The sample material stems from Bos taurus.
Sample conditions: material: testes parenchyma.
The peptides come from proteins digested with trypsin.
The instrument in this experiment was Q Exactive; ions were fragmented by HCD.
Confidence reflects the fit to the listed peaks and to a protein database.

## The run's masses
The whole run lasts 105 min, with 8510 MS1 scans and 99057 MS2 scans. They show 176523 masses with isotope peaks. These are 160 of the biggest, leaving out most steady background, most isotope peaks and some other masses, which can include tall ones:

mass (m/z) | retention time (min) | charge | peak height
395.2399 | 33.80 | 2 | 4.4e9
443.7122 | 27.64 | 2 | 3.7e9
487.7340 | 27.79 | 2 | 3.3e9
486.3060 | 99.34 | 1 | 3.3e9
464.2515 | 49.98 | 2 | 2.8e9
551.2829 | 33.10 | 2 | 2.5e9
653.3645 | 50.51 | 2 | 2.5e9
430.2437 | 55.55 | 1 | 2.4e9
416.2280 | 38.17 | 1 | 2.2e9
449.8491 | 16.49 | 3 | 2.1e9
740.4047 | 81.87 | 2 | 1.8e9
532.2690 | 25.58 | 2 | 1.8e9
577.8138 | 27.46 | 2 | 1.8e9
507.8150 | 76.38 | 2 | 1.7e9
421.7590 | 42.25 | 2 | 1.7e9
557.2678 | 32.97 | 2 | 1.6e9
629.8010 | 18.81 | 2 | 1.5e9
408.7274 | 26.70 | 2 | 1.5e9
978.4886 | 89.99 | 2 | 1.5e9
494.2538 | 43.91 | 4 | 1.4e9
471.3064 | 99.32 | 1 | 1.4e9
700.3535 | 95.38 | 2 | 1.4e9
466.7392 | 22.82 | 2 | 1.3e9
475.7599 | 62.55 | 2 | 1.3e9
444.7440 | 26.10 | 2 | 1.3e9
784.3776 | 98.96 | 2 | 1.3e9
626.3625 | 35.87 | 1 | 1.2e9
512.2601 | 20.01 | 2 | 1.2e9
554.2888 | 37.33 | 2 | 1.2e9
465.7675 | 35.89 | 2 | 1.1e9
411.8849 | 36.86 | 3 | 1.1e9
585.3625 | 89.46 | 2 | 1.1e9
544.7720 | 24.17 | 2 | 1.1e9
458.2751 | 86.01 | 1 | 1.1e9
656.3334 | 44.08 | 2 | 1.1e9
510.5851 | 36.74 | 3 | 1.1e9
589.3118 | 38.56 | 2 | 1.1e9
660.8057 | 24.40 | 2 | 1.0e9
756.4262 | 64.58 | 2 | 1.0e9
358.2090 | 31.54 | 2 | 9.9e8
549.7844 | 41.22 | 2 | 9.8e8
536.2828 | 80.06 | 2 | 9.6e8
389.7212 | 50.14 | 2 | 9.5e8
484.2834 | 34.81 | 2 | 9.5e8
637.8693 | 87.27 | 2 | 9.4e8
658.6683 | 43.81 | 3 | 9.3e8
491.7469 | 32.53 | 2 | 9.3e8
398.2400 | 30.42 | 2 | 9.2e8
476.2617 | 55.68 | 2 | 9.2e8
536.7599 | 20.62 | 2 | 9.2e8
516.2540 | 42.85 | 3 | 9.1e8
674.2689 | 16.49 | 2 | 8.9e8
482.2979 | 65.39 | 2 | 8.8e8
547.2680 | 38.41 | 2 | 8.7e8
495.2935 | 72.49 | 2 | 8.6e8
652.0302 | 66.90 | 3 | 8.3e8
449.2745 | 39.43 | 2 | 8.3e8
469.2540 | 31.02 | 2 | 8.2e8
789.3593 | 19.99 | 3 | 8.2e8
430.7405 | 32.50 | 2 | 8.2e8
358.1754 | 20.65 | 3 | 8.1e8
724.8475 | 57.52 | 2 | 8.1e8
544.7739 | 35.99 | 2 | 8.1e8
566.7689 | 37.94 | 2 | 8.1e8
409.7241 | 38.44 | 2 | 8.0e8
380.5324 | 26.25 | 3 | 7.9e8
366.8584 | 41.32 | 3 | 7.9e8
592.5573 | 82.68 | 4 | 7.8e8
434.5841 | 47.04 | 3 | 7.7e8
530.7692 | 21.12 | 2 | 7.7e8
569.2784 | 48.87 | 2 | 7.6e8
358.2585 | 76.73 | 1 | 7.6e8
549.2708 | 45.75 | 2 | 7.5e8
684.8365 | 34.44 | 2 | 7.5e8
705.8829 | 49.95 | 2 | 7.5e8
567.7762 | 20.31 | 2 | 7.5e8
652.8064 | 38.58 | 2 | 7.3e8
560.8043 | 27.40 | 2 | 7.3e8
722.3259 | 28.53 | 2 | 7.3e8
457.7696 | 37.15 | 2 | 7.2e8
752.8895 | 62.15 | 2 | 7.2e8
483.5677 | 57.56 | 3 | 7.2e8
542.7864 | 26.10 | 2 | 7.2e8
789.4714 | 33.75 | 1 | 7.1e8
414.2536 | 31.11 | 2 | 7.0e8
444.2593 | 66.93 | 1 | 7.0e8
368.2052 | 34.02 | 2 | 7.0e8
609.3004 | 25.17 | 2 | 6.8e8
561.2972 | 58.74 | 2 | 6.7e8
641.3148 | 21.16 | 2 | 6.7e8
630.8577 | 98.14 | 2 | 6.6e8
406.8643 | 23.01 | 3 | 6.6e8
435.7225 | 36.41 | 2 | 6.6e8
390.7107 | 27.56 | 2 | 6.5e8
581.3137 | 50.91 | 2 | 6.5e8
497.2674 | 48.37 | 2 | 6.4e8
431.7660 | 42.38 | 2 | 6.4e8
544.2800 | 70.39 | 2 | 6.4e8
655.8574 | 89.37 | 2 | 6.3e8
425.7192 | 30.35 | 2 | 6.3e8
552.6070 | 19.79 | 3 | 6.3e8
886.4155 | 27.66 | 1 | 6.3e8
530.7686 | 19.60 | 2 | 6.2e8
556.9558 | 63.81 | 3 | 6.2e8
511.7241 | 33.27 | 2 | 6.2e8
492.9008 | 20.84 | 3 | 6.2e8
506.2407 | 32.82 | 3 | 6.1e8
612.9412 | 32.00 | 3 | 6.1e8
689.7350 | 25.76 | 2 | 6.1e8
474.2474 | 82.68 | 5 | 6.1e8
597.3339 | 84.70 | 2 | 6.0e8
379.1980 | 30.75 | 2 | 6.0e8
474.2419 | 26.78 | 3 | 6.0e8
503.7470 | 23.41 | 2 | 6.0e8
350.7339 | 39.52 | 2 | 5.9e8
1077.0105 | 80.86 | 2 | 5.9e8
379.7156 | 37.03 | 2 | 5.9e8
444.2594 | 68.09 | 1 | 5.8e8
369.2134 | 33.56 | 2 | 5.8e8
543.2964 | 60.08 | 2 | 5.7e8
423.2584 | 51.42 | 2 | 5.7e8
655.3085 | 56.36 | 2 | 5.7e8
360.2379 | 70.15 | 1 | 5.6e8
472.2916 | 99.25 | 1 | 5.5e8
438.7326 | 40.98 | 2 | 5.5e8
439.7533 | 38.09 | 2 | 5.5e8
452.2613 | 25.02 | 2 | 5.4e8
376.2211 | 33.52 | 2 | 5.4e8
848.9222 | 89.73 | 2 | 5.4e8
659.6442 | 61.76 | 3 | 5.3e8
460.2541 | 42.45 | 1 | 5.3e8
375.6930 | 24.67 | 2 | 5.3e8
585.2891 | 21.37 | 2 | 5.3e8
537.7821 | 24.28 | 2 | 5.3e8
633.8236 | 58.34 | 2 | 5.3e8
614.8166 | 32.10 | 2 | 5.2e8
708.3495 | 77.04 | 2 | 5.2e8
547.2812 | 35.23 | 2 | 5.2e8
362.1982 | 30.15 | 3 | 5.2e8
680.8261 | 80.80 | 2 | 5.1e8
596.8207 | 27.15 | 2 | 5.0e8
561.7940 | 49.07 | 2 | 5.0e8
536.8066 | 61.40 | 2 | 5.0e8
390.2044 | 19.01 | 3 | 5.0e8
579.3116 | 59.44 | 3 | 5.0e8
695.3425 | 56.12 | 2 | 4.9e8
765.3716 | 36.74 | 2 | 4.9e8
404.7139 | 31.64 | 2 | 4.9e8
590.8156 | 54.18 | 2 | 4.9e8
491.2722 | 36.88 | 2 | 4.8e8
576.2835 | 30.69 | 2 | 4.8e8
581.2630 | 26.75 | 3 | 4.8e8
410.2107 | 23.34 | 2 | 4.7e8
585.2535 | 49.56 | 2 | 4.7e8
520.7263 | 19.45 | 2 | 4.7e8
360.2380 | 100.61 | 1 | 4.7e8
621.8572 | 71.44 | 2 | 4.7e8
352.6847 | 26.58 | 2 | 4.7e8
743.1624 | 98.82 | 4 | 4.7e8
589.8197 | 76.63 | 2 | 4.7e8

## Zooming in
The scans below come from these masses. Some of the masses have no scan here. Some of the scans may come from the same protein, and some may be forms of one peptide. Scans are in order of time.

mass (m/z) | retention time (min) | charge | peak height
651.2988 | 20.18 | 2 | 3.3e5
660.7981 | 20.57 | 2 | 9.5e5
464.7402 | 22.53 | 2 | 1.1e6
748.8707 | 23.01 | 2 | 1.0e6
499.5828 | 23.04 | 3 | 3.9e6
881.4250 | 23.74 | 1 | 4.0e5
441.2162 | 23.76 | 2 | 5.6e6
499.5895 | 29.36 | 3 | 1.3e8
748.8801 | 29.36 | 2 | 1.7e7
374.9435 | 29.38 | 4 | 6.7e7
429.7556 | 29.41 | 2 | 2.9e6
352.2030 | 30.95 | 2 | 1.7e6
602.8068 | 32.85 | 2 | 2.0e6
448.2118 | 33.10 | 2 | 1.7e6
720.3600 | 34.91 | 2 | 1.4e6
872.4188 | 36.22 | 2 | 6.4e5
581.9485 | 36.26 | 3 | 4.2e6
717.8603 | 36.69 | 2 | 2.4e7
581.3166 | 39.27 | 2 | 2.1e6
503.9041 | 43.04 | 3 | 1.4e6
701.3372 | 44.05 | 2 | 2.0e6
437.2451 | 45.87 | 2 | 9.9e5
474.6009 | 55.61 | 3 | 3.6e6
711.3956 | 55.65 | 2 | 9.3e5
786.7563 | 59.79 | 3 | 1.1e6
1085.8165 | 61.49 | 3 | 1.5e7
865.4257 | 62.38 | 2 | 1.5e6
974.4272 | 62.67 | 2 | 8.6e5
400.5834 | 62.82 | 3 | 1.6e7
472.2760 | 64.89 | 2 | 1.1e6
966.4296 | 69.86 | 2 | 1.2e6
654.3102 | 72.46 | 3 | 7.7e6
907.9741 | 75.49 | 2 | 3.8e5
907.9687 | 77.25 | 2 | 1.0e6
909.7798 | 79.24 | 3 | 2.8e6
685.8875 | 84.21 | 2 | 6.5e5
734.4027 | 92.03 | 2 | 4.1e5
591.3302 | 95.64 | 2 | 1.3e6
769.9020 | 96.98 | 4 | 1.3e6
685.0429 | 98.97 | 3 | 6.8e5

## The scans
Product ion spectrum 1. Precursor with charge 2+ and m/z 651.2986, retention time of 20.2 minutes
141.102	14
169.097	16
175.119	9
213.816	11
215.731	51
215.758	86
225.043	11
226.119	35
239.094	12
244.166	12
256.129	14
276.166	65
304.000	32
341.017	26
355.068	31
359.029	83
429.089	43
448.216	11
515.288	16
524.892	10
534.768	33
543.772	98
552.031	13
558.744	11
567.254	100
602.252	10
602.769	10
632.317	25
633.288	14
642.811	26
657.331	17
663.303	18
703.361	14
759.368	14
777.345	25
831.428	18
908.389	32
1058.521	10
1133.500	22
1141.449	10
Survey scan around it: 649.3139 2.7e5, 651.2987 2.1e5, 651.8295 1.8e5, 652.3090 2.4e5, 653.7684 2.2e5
Match: PAPQMNGSAGDTR (near certain)
Peak labels:
- y1, 175.119
- y2, 276.166
- y4, 448.216
- y7, 663.303
- y8, 777.345
- y9, 908.389
- y11, 1133.500
- y11(2+), 567.254
- y12(2+), 602.769
- b2, 169.097
- y11-17(2+), 558.744
- a2, 141.102

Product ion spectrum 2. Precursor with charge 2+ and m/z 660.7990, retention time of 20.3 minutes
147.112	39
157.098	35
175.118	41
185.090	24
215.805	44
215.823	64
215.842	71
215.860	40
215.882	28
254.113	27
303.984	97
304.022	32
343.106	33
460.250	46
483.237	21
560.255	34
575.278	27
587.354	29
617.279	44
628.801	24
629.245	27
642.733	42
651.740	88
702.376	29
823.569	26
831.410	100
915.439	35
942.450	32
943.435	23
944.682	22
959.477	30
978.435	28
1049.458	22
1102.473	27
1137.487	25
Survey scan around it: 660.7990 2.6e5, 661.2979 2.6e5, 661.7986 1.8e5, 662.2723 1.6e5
Match: SPSAM[Oxidation]QQDGLDR (near certain)
Peak labels:
- y1, 175.118
- y4, 460.250
- y5, 575.278
- y7, 831.410
- y8, 978.435
- y9, 1049.458
- y11(2+), 617.279
- b2, 185.090
- b3-18, 254.113
- a2, 157.098

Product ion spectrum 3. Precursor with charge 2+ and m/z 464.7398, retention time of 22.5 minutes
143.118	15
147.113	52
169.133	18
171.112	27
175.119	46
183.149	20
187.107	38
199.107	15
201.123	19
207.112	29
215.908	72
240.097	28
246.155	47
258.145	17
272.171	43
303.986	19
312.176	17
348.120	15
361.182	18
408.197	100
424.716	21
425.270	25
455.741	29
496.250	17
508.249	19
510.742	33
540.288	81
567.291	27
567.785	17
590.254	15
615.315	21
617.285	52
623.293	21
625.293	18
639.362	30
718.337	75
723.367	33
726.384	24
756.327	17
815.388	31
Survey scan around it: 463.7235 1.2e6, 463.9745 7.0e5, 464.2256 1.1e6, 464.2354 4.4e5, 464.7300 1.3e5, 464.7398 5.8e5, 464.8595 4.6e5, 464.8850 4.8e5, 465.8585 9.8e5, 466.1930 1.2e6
Match: LPTSEEPR (near certain)
Peak labels:
- y1, 175.119
- y2, 272.171
- y5, 617.285
- y6, 718.337
- y7, 815.388
- y7(2+), 408.197
- a2, 183.149
- precursor-18(2+), 455.741

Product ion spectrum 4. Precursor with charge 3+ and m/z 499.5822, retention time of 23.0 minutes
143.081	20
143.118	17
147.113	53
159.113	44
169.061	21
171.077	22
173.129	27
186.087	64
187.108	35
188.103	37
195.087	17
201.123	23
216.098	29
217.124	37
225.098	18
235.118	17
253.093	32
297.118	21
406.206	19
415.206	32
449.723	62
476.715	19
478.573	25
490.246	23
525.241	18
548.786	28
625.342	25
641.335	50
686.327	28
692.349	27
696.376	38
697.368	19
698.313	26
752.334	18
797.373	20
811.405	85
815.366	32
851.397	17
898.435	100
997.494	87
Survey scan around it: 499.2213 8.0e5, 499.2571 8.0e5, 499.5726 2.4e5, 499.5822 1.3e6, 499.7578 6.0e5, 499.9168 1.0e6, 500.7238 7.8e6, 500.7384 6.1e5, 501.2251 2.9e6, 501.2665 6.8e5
Match: NTGQVPAHDDTTIK (very likely)
Peak labels:
- y1, 147.113
- y6, 692.349
- y7(2+), 415.206
- y9, 997.494
- y10(2+), 548.786
- b2, 216.098
- y7-18, 811.405
- y7-18(2+), 406.206
- y9-18(2+), 490.246
- a2, 188.103

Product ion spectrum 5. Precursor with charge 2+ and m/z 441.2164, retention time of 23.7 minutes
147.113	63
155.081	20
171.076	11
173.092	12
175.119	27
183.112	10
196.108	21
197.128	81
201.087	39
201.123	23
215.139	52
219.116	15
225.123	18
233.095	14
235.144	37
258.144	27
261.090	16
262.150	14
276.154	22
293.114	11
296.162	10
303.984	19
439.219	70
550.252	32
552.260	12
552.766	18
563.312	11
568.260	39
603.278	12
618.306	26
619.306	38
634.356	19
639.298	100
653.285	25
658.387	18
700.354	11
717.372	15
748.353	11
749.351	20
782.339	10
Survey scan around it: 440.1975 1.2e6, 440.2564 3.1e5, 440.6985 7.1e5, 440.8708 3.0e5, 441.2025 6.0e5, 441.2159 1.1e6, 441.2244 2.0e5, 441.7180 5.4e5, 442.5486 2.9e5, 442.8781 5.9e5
Match: ELAEYEK (near certain)
Peak labels:
- y1, 147.113
- y2, 276.154
- y3, 439.219
- y4, 568.260
- y5, 639.298
- y2-18, 258.144
- y4-18, 550.252
- b2-18, 225.123
- b3-18, 296.162
- a2, 215.139
- internal AE-28, 173.092
- internal AE, 201.087
- internal EY, 293.114

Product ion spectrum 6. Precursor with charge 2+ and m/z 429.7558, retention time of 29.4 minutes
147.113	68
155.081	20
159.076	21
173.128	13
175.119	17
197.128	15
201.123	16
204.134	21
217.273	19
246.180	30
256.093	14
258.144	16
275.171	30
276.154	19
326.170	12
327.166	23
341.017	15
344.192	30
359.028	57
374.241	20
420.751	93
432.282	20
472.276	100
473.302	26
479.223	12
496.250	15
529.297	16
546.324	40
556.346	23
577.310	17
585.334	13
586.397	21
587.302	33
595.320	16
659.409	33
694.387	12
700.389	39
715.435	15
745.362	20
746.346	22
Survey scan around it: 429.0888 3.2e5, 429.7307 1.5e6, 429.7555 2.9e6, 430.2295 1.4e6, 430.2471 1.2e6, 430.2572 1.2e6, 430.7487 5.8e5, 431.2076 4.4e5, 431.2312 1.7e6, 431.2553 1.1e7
Match: QALNSVVK (near certain)
Peak labels:
- y1, 147.113
- y2, 246.180
- y4, 432.282
- y5, 546.324
- y6, 659.409
- y5-17, 529.297
- b5-18, 496.250
- b6-18, 595.320
- b7-18, 694.387
- precursor-18(2+), 420.751

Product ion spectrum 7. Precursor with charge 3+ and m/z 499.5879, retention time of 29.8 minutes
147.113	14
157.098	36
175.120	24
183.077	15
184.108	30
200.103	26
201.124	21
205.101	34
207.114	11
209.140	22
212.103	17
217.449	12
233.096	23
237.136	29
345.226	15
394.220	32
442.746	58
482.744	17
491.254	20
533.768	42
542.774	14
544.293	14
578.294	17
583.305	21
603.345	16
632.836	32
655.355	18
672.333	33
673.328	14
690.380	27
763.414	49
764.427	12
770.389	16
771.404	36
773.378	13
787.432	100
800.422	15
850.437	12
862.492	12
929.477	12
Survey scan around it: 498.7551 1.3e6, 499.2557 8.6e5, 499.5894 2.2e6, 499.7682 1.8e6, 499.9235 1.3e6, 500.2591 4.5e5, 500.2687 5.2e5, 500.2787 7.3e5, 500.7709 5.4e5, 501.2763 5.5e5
Match: TMVVHEKPDDLGR (very likely)
Peak labels:
- y1, 175.120
- y3, 345.226
- y6, 672.333
- y7, 800.422
- y8, 929.477
- y9(2+), 533.768
- y10(2+), 583.305
- y11(2+), 632.836
- b2, 233.096
- a2, 205.101

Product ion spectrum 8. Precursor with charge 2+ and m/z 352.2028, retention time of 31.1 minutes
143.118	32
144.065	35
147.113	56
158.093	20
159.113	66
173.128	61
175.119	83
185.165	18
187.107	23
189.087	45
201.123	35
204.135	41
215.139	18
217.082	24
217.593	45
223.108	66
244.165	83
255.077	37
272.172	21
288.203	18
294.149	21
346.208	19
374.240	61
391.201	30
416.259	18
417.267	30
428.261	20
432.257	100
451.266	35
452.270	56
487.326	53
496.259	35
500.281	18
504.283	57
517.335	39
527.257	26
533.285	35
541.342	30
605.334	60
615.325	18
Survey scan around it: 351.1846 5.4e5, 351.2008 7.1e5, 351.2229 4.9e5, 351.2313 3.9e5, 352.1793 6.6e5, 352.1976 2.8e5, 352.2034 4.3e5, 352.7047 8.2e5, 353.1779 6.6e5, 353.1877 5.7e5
Match: DTLGIGK (very likely)
Peak labels:
- y1, 147.113
- y2, 204.135
- y4, 374.240
- y5, 487.326
- y5(2+), 244.165
- b2, 217.082
- y2-17, 187.107
- a2, 189.087

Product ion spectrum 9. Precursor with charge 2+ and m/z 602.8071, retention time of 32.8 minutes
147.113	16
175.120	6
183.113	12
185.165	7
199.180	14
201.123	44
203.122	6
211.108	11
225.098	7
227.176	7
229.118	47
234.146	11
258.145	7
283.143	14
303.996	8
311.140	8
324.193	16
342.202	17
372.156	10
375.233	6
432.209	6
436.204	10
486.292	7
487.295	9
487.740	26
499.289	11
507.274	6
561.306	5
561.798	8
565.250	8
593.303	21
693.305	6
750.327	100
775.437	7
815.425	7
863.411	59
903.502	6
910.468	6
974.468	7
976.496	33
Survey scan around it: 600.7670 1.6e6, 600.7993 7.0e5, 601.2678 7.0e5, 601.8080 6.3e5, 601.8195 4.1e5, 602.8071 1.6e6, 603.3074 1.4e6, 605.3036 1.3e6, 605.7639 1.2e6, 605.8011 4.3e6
Match: EVILGQESDSK (near certain)
Peak labels:
- y1, 147.113
- y2, 234.146
- y4, 436.204
- y5, 565.250
- y6, 693.305
- y7, 750.327
- y8, 863.411
- y8(2+), 432.209
- y9, 976.496
- b2, 229.118
- b3, 342.202
- b2-18, 211.108
- b3-18, 324.193
- a2, 201.123
- internal IL-28, 199.180
- internal IL, 227.176

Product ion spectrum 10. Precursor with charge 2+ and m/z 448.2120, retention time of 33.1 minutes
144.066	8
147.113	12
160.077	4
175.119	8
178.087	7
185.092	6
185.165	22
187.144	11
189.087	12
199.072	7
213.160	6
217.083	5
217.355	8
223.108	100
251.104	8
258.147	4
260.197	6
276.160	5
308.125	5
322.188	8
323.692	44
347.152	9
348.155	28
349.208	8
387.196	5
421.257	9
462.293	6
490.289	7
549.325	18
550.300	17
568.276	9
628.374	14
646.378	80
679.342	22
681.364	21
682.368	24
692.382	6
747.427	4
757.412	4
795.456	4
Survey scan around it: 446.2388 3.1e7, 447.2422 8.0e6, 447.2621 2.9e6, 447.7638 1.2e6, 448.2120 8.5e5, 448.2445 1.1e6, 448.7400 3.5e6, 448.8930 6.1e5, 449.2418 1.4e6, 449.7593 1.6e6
Match: DTEEVFR (very likely)
Peak labels:
- y1, 175.119
- y2, 322.188
- y3, 421.257
- y4, 550.300
- y5, 679.342
- b2, 217.083
- b2-18, 199.072
- a2, 189.087
Probably co-isolated: SYPSLTTK (2+), giving y1 147.113, b2 251.104, b3 348.155, y3 349.208, y4 462.293, y5 549.325, y6 646.378

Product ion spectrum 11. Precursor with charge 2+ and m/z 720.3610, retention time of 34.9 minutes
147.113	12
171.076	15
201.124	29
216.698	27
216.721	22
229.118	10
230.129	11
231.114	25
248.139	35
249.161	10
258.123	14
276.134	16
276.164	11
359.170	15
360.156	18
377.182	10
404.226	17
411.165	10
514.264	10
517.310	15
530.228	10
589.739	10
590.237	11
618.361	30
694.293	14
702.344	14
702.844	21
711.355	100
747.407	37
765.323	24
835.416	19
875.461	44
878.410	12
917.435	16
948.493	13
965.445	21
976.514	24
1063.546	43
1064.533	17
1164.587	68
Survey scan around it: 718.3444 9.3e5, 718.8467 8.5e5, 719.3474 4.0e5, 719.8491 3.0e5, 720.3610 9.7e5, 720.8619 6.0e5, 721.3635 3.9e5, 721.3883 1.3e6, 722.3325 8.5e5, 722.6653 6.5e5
Match: QFTSTQETLQTR (near certain)
Peak labels:
- y2, 276.164
- y3, 404.226
- y4, 517.310
- y5, 618.361
- y6, 747.407
- y7, 875.461
- y8, 976.514
- y9, 1063.546
- y10, 1164.587
- b2, 276.134
- b3, 377.182
- b2-18, 258.123
- b3-18, 359.170
- b3-17, 360.156
- a2, 248.139
- precursor-18(2+), 711.355

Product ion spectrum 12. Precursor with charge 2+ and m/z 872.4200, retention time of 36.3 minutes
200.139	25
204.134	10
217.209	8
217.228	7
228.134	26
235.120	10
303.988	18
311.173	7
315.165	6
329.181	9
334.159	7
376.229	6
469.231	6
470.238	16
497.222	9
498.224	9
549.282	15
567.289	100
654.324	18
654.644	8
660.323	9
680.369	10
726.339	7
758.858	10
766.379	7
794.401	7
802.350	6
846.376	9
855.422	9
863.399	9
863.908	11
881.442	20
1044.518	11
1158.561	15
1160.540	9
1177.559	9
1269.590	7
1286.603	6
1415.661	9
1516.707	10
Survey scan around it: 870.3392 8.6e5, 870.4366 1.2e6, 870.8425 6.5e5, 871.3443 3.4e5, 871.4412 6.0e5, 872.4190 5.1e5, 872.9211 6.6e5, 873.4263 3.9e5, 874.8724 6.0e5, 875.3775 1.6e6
Match: NLTEQNYSNIPHEGK (near certain)
Peak labels:
- y2, 204.134
- y4, 470.238
- y5, 567.289
- y6, 680.369
- y7, 794.401
- y8, 881.442
- y9, 1044.518
- y10, 1158.561
- y11, 1286.603
- y12, 1415.661
- y13, 1516.707
- y13(2+), 758.858
- b2, 228.134
- b3, 329.181
- b7, 863.399
- b10, 1177.559
- y3-18, 315.165
- y5-18, 549.282
- y11-17, 1269.590
- b3-18, 311.173
- b7-17, 846.376
- b10-17, 1160.540
- a2, 200.139
- precursor-17(2+), 863.908
- internal PH, 235.120

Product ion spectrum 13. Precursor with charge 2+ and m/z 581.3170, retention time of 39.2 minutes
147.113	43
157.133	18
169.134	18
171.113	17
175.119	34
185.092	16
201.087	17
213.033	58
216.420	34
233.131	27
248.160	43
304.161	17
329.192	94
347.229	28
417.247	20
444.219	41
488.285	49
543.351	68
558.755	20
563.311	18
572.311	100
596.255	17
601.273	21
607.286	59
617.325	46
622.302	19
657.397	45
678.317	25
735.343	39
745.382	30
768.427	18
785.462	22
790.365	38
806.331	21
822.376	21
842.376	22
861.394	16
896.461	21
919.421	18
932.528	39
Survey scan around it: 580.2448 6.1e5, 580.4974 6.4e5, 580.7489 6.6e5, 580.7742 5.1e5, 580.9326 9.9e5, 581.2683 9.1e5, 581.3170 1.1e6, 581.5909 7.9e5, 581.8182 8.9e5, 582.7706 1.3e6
Match: QTFQNPVVTK (near certain)
Peak labels:
- y1, 147.113
- y2, 248.160
- y3, 347.229
- y5, 543.351
- y6, 657.397
- y7, 785.462
- y8, 932.528
- y7-17, 768.427
- b5-18, 601.273
- b8-18, 896.461
- precursor-18(2+), 572.311

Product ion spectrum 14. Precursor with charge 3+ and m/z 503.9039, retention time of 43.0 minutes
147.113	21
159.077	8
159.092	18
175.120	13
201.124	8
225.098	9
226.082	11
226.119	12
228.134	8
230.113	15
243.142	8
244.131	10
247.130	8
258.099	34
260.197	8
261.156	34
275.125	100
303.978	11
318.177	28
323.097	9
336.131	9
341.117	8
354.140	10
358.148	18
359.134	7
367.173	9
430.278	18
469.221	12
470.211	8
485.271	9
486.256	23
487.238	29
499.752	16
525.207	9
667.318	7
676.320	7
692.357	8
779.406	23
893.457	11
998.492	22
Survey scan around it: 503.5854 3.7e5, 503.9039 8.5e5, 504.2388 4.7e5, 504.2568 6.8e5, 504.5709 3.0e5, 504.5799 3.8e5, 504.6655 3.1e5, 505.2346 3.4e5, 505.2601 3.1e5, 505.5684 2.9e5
Match: GTESHPPEDNWLK (very likely)
Peak labels:
- y1, 147.113
- y2, 260.197
- y8, 998.492
- y8(2+), 499.752
- y11(2+), 676.320
- b2, 159.077
- y11-18(2+), 667.318
- W immonium, 159.092

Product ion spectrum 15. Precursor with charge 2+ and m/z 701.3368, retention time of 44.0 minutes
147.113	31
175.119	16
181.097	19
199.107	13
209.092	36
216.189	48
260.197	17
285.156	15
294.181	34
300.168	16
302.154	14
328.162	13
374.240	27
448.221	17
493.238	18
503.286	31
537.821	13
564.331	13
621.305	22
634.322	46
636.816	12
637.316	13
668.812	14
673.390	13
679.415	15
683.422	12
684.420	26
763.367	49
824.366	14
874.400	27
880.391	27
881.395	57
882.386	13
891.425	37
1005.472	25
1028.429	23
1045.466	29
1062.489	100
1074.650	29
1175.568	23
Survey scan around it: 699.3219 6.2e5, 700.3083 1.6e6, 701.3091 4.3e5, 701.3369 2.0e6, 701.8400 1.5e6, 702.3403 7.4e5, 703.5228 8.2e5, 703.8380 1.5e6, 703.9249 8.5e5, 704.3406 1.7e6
Match: EPIGNQEMENLK (near certain)
Peak labels:
- y1, 147.113
- y2, 260.197
- y3, 374.240
- y4, 503.286
- y5, 634.322
- y6, 763.367
- y7, 891.425
- y8, 1005.472
- y9, 1062.489
- y10, 1175.568
- y11(2+), 636.816
- b9, 1028.429
- y7-17, 874.400
- y9-17, 1045.466
- b2-18, 209.092
- b5-18, 493.238
- b6-18, 621.305
- a2, 199.107
- internal IGN, 285.156
- y11(2+)+i, 637.316

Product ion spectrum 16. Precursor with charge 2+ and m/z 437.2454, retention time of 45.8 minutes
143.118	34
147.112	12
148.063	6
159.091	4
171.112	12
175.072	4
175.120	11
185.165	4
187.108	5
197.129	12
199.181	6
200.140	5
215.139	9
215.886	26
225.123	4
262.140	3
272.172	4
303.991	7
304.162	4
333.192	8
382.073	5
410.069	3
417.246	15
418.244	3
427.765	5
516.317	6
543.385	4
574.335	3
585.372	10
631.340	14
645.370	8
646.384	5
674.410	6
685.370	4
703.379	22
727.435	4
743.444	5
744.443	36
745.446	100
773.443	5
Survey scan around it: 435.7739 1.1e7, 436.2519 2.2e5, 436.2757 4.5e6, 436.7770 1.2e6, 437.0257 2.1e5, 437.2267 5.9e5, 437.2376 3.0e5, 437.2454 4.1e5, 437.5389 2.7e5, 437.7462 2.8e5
Match: AVEQIWK (very likely)
Peak labels:
- y1, 147.112
- y2, 333.192
- y4, 574.335
- y5, 703.379
- b2, 171.112
- y5-18, 685.370
- a2, 143.118
- W immonium, 159.091

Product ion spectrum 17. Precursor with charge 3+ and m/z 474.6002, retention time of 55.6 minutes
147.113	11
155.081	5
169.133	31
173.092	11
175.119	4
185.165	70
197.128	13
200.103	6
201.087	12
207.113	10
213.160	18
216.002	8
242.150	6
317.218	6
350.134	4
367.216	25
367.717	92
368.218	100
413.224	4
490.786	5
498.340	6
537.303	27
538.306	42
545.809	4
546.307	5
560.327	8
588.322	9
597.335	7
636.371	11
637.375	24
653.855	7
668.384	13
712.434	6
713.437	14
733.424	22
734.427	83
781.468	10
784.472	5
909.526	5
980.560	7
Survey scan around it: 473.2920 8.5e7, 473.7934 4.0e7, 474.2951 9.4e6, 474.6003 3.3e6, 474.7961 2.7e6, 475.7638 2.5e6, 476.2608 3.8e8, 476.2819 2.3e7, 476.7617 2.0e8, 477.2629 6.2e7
Match: AELQAQLAALHTR (very likely)
Peak labels:
- y1, 175.119
- y3, 413.224
- y3(2+), 207.113
- y6, 668.384
- y7, 781.468
- y8, 909.526
- y9, 980.560
- y9(2+), 490.786
- b2, 201.087
- y10-18(2+), 545.809
- y10-17(2+), 546.307
- a2, 173.092
Probably co-isolated: LVPVGYGIK (2+), giving y1 147.113, b2 213.160, y3 317.218, y5 537.303, y6 636.371, y7 733.424

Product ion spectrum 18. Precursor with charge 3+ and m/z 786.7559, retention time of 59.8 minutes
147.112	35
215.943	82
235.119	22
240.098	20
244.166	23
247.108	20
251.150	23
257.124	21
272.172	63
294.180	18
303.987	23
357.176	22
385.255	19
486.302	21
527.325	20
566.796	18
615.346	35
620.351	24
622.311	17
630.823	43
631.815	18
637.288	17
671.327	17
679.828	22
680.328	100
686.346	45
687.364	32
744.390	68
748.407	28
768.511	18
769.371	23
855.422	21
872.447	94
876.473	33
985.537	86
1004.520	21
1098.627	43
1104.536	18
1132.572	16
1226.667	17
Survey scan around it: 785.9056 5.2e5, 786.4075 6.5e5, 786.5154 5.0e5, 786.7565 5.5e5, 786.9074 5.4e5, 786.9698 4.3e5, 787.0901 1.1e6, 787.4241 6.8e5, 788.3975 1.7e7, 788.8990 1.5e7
Match: IHLQQQQQQQLLQEETLPR (near certain)
Peak labels:
- y2, 272.172
- y3, 385.255
- y4, 486.302
- y5, 615.346
- y6, 744.390
- y7, 872.447
- y8, 985.537
- y9, 1098.627
- y10, 1226.667
- b2, 251.150
- b5, 620.351
- b6, 748.407
- b7, 876.473
- b8, 1004.520
- b9, 1132.572
- b9(2+), 566.796
- b10(2+), 630.823
- b11(2+), 687.364
- y7-17, 855.422
- b10-17(2+), 622.311
- internal QQ, 257.124

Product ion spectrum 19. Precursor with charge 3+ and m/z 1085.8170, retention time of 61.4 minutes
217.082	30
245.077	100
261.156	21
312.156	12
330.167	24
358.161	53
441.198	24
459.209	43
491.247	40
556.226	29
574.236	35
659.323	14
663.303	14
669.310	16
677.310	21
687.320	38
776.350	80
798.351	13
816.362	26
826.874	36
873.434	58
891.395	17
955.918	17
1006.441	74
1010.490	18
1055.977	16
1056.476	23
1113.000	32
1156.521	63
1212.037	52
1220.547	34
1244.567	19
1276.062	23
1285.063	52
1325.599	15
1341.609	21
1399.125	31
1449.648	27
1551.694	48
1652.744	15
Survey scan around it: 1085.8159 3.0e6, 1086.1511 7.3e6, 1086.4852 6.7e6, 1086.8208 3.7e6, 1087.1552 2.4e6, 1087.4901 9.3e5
Match: DELTDLEQSNVTEETPEGEEHPVADTENK (near certain)
Peak labels:
- y2, 261.156
- y4, 491.247
- y6, 677.310
- y8, 873.434
- y9, 1010.490
- y12, 1325.599
- y12(2+), 663.303
- y14, 1551.694
- y14(2+), 776.350
- y15, 1652.744
- y15(2+), 826.874
- y16(2+), 891.395
- y17(2+), 955.918
- y18(2+), 1006.441
- y19(2+), 1055.977
- y20(2+), 1113.000
- y21(2+), 1156.521
- y22(2+), 1220.547
- y23(2+), 1285.063
- y24(2+), 1341.609
- y25(2+), 1399.125
- y26(2+), 1449.648
- b2, 245.077
- b3, 358.161
- b4, 459.209
- b5, 574.236
- b6, 687.320
- b7, 816.362
- b11, 1244.567
- y22-17(2+), 1212.037
- y23-18(2+), 1276.062
- b4-18, 441.198
- b5-18, 556.226
- b6-18, 669.310
- b7-18, 798.351
- a2, 217.082
- a3, 330.167
- a6, 659.323
- y19(2+)+i, 1056.476

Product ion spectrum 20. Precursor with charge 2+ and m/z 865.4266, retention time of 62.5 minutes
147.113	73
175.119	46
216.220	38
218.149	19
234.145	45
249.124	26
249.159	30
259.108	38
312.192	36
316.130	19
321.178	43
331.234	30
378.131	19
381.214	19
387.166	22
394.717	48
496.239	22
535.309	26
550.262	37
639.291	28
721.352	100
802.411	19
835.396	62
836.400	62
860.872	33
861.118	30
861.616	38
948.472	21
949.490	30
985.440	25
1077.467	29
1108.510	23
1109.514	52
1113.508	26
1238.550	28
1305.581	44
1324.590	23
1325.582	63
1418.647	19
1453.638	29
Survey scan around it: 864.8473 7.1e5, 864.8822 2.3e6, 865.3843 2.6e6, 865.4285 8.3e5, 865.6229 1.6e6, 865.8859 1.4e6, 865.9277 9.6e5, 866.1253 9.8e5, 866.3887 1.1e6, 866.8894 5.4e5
Match: TPLIDLC[Carbamidomethyl]DGQAEQAAK (very likely)
Peak labels:
- y1, 147.113
- y2, 218.149
- y8, 802.411
- y10, 1077.467
- y12, 1305.581
- y13, 1418.647
- b3, 312.192
- b10, 1113.508

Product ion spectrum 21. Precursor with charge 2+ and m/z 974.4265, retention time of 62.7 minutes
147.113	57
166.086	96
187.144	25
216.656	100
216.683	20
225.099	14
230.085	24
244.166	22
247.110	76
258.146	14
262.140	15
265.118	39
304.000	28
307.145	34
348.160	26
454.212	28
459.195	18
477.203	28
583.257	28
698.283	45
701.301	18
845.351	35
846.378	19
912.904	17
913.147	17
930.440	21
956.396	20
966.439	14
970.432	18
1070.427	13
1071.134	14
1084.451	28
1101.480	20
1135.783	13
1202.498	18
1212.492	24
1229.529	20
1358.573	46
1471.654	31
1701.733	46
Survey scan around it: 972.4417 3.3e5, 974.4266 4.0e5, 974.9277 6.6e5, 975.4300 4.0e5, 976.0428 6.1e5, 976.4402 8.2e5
Match: VM[Oxidation]TELEQQQFDEFC[Carbamidomethyl]K (near certain)
Peak labels:
- y1, 147.113
- y2, 307.145
- y3, 454.212
- y4, 583.257
- y5, 698.283
- y6, 845.351
- y8, 1101.480
- y9, 1229.529
- y10, 1358.573
- y11, 1471.654
- y13, 1701.733
- b2, 247.110
- b3, 348.160
- b4, 477.203
- y8-17, 1084.451
- y9-17, 1212.492
- b4-18, 459.195

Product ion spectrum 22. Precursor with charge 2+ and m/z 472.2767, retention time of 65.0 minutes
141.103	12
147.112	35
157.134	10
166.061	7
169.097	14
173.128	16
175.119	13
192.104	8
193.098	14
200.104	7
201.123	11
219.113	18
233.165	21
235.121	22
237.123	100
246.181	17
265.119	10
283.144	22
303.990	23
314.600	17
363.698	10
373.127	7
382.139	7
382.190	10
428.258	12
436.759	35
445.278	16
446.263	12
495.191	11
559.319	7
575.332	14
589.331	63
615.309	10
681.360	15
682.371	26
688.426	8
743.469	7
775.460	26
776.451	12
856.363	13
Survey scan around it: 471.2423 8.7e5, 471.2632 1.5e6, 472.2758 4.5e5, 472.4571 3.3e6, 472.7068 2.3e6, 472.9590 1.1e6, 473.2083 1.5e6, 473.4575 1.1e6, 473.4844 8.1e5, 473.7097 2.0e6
Match: APSLTDLVK (near certain)
Peak labels:
- y1, 147.112
- y2, 246.181
- y5, 575.332
- y6, 688.426
- y7, 775.460
- y8(2+), 436.759
- b2, 169.097
- a2, 141.103

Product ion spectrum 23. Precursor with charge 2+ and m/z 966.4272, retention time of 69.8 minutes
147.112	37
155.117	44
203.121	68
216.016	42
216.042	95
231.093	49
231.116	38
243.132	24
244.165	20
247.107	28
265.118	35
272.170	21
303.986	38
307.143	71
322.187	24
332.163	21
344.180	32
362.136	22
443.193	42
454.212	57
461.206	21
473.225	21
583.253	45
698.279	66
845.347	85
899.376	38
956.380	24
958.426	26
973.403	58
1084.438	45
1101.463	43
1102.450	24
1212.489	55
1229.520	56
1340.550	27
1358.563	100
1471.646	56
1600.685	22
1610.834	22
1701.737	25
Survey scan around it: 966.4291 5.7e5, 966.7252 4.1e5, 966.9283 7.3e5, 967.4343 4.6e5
Relative to scan 21, this peptide measures about 16.00 Da lighter. Recurring here: scan 21's y4, y5, y6, y8, y9, y10, y11 and y13. Moved by the same mass: that scan's b2 to 231.116, b3 to 332.163, b4 to 461.206.
Match: VMTELEQQQFDEFC[Carbamidomethyl]K (near certain)
Peak labels:
- y1, 147.112
- y2, 307.143
- y3, 454.212
- y4, 583.253
- y5, 698.279
- y6, 845.347
- y7, 973.403
- y8, 1101.463
- y9, 1229.520
- y10, 1358.563
- y11, 1471.646
- y12, 1600.685
- y13, 1701.737
- b2, 231.116
- b3, 332.163
- b4, 461.206
- y7-17, 956.380
- y8-17, 1084.438
- y9-17, 1212.489
- y10-18, 1340.550
- b4-18, 443.193
- a2, 203.121
- internal EL, 243.132
- internal TEL, 344.180
- internal MTE, 362.136
- internal TELE, 473.225

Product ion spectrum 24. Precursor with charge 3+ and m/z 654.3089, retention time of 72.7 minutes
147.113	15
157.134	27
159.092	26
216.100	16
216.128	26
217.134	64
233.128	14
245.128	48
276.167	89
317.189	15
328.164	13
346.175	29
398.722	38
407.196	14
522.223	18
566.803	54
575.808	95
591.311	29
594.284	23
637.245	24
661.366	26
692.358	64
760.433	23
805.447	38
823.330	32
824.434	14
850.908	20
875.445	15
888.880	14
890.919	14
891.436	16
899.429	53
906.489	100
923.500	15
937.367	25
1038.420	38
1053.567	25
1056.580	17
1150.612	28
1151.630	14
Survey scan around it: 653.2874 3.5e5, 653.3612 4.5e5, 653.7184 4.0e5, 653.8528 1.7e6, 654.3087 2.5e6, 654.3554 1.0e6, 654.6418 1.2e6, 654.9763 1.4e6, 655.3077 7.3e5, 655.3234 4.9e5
Match: YPIEHGIITNWDDMEK (very likely)
Peak labels:
- y1, 147.113
- y3, 407.196
- y4, 522.223
- y5, 637.245
- y6, 823.330
- y7, 937.367
- y8, 1038.420
- y14(2+), 850.908
- y15(2+), 899.429
- b8, 923.500
- y15-17(2+), 890.919
- a2, 233.128
- W immonium, 159.092
Probably co-isolated: GVPFTLTTVDTR (2+), giving y2 276.167, y5 591.311, y6 692.358, y7 805.447, y8 906.489, y10 1150.612

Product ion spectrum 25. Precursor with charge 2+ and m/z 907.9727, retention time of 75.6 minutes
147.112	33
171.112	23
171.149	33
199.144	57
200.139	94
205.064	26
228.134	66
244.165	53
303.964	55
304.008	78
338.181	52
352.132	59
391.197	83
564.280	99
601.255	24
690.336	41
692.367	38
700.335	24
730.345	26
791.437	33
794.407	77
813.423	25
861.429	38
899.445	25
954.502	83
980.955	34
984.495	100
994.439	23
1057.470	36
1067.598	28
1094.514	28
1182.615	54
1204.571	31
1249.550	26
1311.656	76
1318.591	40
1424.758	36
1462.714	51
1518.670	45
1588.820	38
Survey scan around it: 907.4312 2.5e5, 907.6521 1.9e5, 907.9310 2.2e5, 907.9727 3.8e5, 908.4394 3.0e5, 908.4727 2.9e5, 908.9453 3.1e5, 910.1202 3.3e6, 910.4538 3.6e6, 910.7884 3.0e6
Match: NIYLEDIYVKPEYR (near certain)
Peak labels:
- y2, 338.181
- y4, 564.280
- y5, 692.367
- y6, 791.437
- y7, 954.502
- y8, 1067.598
- y9, 1182.615
- y10, 1311.656
- y11, 1424.758
- y12(2+), 794.407
- b2, 228.134
- b3, 391.197
- b7, 861.429
- b6-18, 730.345
- a2, 200.139
- precursor-17(2+), 899.445

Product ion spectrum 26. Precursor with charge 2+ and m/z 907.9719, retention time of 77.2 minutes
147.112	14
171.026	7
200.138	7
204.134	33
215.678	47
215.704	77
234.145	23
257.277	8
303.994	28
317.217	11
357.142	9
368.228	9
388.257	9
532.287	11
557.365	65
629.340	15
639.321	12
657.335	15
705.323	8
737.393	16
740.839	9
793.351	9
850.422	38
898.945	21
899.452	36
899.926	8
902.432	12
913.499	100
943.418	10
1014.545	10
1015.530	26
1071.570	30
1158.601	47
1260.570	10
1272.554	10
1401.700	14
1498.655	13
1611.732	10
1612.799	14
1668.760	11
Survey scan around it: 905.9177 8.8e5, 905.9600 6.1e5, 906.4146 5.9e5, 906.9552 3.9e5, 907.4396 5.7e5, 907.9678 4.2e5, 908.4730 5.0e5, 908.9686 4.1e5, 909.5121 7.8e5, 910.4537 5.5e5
Match: LGVGSGWSGTPGSDPLLSK (very likely)
Peak labels:
- y1, 147.112
- y2, 234.145
- y5, 557.365
- y9, 913.499
- y10, 1014.545
- y11, 1071.570
- y12, 1158.601
- y14, 1401.700
- b7, 657.335
- b10, 902.432
- b7-18, 639.321
- a7, 629.340
- precursor-17(2+), 899.452
- internal PGSD, 357.142

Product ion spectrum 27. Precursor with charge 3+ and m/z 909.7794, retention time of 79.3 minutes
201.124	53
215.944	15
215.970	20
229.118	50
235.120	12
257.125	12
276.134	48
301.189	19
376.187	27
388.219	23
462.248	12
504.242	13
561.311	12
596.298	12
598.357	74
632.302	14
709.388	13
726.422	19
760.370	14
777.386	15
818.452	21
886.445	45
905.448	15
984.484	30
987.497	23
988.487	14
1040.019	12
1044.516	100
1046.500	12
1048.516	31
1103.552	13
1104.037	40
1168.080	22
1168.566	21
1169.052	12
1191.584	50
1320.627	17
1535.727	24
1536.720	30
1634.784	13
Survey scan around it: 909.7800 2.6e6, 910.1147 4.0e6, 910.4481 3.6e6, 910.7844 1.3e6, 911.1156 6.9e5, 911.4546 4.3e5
Match: DLFQQGAPHVVSQEFGTC[Carbamidomethyl]QPLSGPK (near certain)
Peak labels:
- y3, 301.189
- y4, 388.219
- y6, 598.357
- y7, 726.422
- y8, 886.445
- y9, 987.497
- y10, 1044.516
- y11, 1191.584
- y11(2+), 596.298
- y12, 1320.627
- y14, 1535.727
- y15, 1634.784
- y18(2+), 984.484
- y20(2+), 1048.516
- b2, 229.118
- b3, 376.187
- b4, 504.242
- b5, 632.302
- b7, 760.370
- y7-17, 709.388
- y21-18(2+), 1103.552
- y21-17(2+), 1104.037
- a2, 201.124
- internal PH, 235.120
- internal QQ, 257.125
- internal FQ, 276.134
- y14+i, 1536.720

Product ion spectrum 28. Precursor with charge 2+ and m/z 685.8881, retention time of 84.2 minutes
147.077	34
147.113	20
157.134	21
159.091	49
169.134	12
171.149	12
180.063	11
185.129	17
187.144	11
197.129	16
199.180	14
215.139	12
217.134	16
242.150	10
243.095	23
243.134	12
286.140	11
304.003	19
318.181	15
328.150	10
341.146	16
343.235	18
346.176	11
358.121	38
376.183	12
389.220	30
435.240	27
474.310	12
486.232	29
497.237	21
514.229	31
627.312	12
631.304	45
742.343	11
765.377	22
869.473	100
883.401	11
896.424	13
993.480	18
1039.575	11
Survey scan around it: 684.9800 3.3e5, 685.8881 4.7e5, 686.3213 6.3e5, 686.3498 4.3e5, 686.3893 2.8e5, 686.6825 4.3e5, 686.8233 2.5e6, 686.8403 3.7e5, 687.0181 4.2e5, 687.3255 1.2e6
Match: AIFGLPGADSVPVK (very likely)
Peak labels:
- y1, 147.113
- y3, 343.235
- y9, 869.473
- y9(2+), 435.240
- y11, 1039.575
- b2, 185.129
- b4, 389.220
- a2, 157.134
- internal IFG, 318.181
- internal PGAD, 341.146

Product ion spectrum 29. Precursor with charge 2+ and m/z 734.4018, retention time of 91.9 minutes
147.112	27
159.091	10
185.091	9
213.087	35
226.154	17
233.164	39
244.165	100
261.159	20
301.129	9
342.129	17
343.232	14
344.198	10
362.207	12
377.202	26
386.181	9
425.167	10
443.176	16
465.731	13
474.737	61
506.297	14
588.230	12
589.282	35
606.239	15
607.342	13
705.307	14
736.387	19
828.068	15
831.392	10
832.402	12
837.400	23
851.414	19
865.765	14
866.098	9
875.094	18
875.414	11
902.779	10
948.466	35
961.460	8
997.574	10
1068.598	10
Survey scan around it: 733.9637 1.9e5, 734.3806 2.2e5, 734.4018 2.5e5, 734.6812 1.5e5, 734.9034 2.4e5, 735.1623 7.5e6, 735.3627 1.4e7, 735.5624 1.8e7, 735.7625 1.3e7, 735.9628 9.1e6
Match: GGWVAALDLGNGPIK (very likely); alternatively GGWVAALDLGNGIPK (long shot)
Two adjacent residues could be the other way round.
Peak labels (first sequence):
- y1, 147.112
- y10, 997.574
- y11, 1068.598
- b3, 301.129
- W immonium, 159.091

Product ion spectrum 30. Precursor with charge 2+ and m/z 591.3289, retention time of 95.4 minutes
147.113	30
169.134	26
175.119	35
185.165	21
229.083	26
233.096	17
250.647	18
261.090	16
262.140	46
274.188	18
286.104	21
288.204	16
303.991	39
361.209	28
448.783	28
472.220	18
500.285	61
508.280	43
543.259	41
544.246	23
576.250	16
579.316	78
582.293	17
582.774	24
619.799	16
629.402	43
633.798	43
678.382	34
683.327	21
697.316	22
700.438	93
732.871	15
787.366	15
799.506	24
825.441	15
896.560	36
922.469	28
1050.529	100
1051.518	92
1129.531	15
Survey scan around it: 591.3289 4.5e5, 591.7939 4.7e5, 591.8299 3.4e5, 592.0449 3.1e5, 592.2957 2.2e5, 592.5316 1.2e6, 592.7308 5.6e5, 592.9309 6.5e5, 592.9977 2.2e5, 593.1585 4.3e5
Match: [Acetyl]-ADGPVAEVLLR (near certain)
Peak labels:
- y1, 175.119
- y2, 288.204
- y5, 629.402
- y6, 700.438
- y7, 799.506
- y8, 896.560
- y8(2+), 448.783
- b2, 229.083
- b3, 286.104

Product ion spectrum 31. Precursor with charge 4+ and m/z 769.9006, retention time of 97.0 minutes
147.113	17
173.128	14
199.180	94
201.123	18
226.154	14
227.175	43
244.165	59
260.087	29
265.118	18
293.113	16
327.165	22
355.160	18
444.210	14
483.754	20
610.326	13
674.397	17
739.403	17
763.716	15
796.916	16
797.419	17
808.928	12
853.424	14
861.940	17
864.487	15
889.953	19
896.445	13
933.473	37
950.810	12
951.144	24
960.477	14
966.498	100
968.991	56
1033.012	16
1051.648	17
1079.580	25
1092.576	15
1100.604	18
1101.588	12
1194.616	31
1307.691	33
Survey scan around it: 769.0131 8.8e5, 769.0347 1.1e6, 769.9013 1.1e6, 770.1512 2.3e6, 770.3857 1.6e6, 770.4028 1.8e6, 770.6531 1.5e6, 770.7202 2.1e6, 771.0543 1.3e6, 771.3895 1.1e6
Match: IALN[Deamidated]VAGKGDSLASWDGILDLPEQNTIHK (likely); alternatively IALNVAGKGDSLASWDGILDLPEQNTIHK at M+1 (long shot)
A deamidated peptide is hard to tell from a heavier isotope of the unmodified one.
Peak labels (first sequence):
- y1, 147.113
- y8, 966.498
- y8(2+), 483.754
- y9, 1079.580
- y10, 1194.616
- y11, 1307.691
- y13(2+), 739.403
- y14(2+), 796.916
- y15(2+), 889.953
- y16(2+), 933.473
- y17(2+), 968.991
- y17-17(2+), 960.477
- internal GDS, 260.087
- internal PEQ, 355.160
- y14(2+)+i, 797.419

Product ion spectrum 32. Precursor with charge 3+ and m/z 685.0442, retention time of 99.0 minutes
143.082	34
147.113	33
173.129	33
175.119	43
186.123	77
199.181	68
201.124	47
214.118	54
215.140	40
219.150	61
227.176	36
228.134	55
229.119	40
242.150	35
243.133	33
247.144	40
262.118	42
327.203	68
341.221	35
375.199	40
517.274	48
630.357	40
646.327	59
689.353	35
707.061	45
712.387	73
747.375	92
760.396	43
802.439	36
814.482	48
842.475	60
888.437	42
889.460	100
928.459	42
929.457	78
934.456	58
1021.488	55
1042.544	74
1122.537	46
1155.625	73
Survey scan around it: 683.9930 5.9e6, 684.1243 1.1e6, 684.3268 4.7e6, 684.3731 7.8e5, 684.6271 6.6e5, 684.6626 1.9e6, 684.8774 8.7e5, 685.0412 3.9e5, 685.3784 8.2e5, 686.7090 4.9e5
Match: IIEENIPELLSLNLSNNK (very likely)
Peak labels:
- y1, 147.113
- y3, 375.199
- y6, 689.353
- y7, 802.439
- y8, 889.460
- b2, 227.176
- b6, 712.387
- a2, 199.181
- internal LNL, 341.221

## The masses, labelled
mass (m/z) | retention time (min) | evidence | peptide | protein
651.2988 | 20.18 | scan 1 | PAPQMNGSAGDTR | FAM120A
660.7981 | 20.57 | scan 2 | SPSAM[Oxidation]QQDGLDR | TBC1D4
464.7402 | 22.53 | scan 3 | LPTSEEPR | ZNF609
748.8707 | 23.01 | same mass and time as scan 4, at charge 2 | NTGQVPAHDDTTIK | KANK2
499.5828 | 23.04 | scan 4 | NTGQVPAHDDTTIK | KANK2
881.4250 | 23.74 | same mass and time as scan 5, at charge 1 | ELAEYEK | SAT2
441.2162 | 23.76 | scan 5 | ELAEYEK | SAT2
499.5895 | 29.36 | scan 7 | TMVVHEKPDDLGR | SOD1
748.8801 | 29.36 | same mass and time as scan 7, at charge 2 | TMVVHEKPDDLGR | SOD1
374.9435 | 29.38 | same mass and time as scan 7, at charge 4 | TMVVHEKPDDLGR | SOD1
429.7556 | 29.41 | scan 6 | QALNSVVK | TBC1D23
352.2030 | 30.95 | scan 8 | DTLGIGK | NCK1
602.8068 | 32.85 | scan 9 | EVILGQESDSK | TBC1D23
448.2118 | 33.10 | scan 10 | DTEEVFR | BAK1
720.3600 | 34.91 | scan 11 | QFTSTQETLQTR | GOLGA3
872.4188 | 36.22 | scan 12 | NLTEQNYSNIPHEGK | FAM120A
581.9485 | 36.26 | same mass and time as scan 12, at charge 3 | NLTEQNYSNIPHEGK | FAM120A
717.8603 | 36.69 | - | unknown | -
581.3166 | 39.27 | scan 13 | QTFQNPVVTK | RNF113A
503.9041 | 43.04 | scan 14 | GTESHPPEDNWLK | TAB1
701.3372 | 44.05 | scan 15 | EPIGNQEMENLK | GOLGA3
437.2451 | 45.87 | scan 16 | AVEQIWK | TBC1D4
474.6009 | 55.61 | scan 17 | AELQAQLAALHTR | GOLGA3
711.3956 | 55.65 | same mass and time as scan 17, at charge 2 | AELQAQLAALHTR | GOLGA3
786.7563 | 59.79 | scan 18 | IHLQQQQQQQLLQEETLPR | LIMD1
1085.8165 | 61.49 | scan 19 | DELTDLEQSNVTEETPEGEEHPVADTENK | a variant or close relative of SERBP1
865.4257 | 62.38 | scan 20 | TPLIDLC[Carbamidomethyl]DGQAEQAAK | FAM120A
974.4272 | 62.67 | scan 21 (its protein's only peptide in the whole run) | VM[Oxidation]TELEQQQFDEFC[Carbamidomethyl]K | SVBP (rests on one peptide)
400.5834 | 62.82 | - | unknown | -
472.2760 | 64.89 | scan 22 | APSLTDLVK | ZNF609
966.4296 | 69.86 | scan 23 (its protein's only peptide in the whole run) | VMTELEQQQFDEFC[Carbamidomethyl]K | SVBP (rests on one peptide)
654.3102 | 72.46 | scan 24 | YPIEHGIITNWDDMEK | -
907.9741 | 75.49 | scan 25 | NIYLEDIYVKPEYR | SAT2
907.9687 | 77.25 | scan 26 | LGVGSGWSGTPGSDPLLSK | LIMD1
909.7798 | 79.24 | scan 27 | DLFQQGAPHVVSQEFGTC[Carbamidomethyl]QPLSGPK | DPP7
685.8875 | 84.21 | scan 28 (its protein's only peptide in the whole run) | AIFGLPGADSVPVK | UTP6 (rests on one peptide)
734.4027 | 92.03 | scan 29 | GGWVAALDLGNGPIK | BAK1
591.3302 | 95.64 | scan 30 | [Acetyl]-ADGPVAEVLLR | FARSA
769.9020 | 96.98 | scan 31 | IALN[Deamidated]VAGKGDSLASWDGILDLPEQNTIHK (uncertain) | TBC1D23
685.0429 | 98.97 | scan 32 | IIEENIPELLSLNLSNNK | NXF1

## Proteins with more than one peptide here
- Scans 1, 12 and 20: 3 peptides of Constitutive coactivator of PPAR-gamma-like protein 1 (FAM120A, A6H7H1). These scans cover residues 408-422, 815-830 and 1056-1068 of its 1114 residues.
- Scans 2 and 16: 2 peptides of TBC1 domain family member 4 (TBC1D4, E1BPA1). These scans cover residues 789-800 and 1262-1268 of its 1299 residues.
- Scans 3 and 22: 2 peptides of Zinc finger protein 609 (ZNF609, E1B9Q8). These scans cover residues 1053-1061 and 1193-1200 of its 1411 residues.
- Scans 5 and 25: 2 peptides of Thialysine N-epsilon-acetyltransferase (SAT2, Q7PCJ8). These scans cover residues 23-29 and 88-101 of its 170 residues.
- Scans 6, 9 and 31: 3 peptides of TBC1 domain family member 23 (TBC1D23, A0AAA9SG84). These scans cover residues 121-149, 308-318 and 702-709 of its 765 residues.
- Scans 10 and 29: 2 peptides of Bcl-2 homologous antagonist/killer (BAK1, Q05KI7). These scans cover residues 30-36 and 175-189 of its 211 residues.
- Scans 11, 15 and 17: 3 peptides of Golgin A3 (GOLGA3, A0AAA9SFD3). These scans cover residues 425-437, 714-725 and 1268-1279 of its 1496 residues.
- Scans 18 and 26: 2 peptides of LIM domain-containing protein 1 (LIMD1, G5E5X0). These scans cover residues 55-73 and 204-222 of its 674 residues.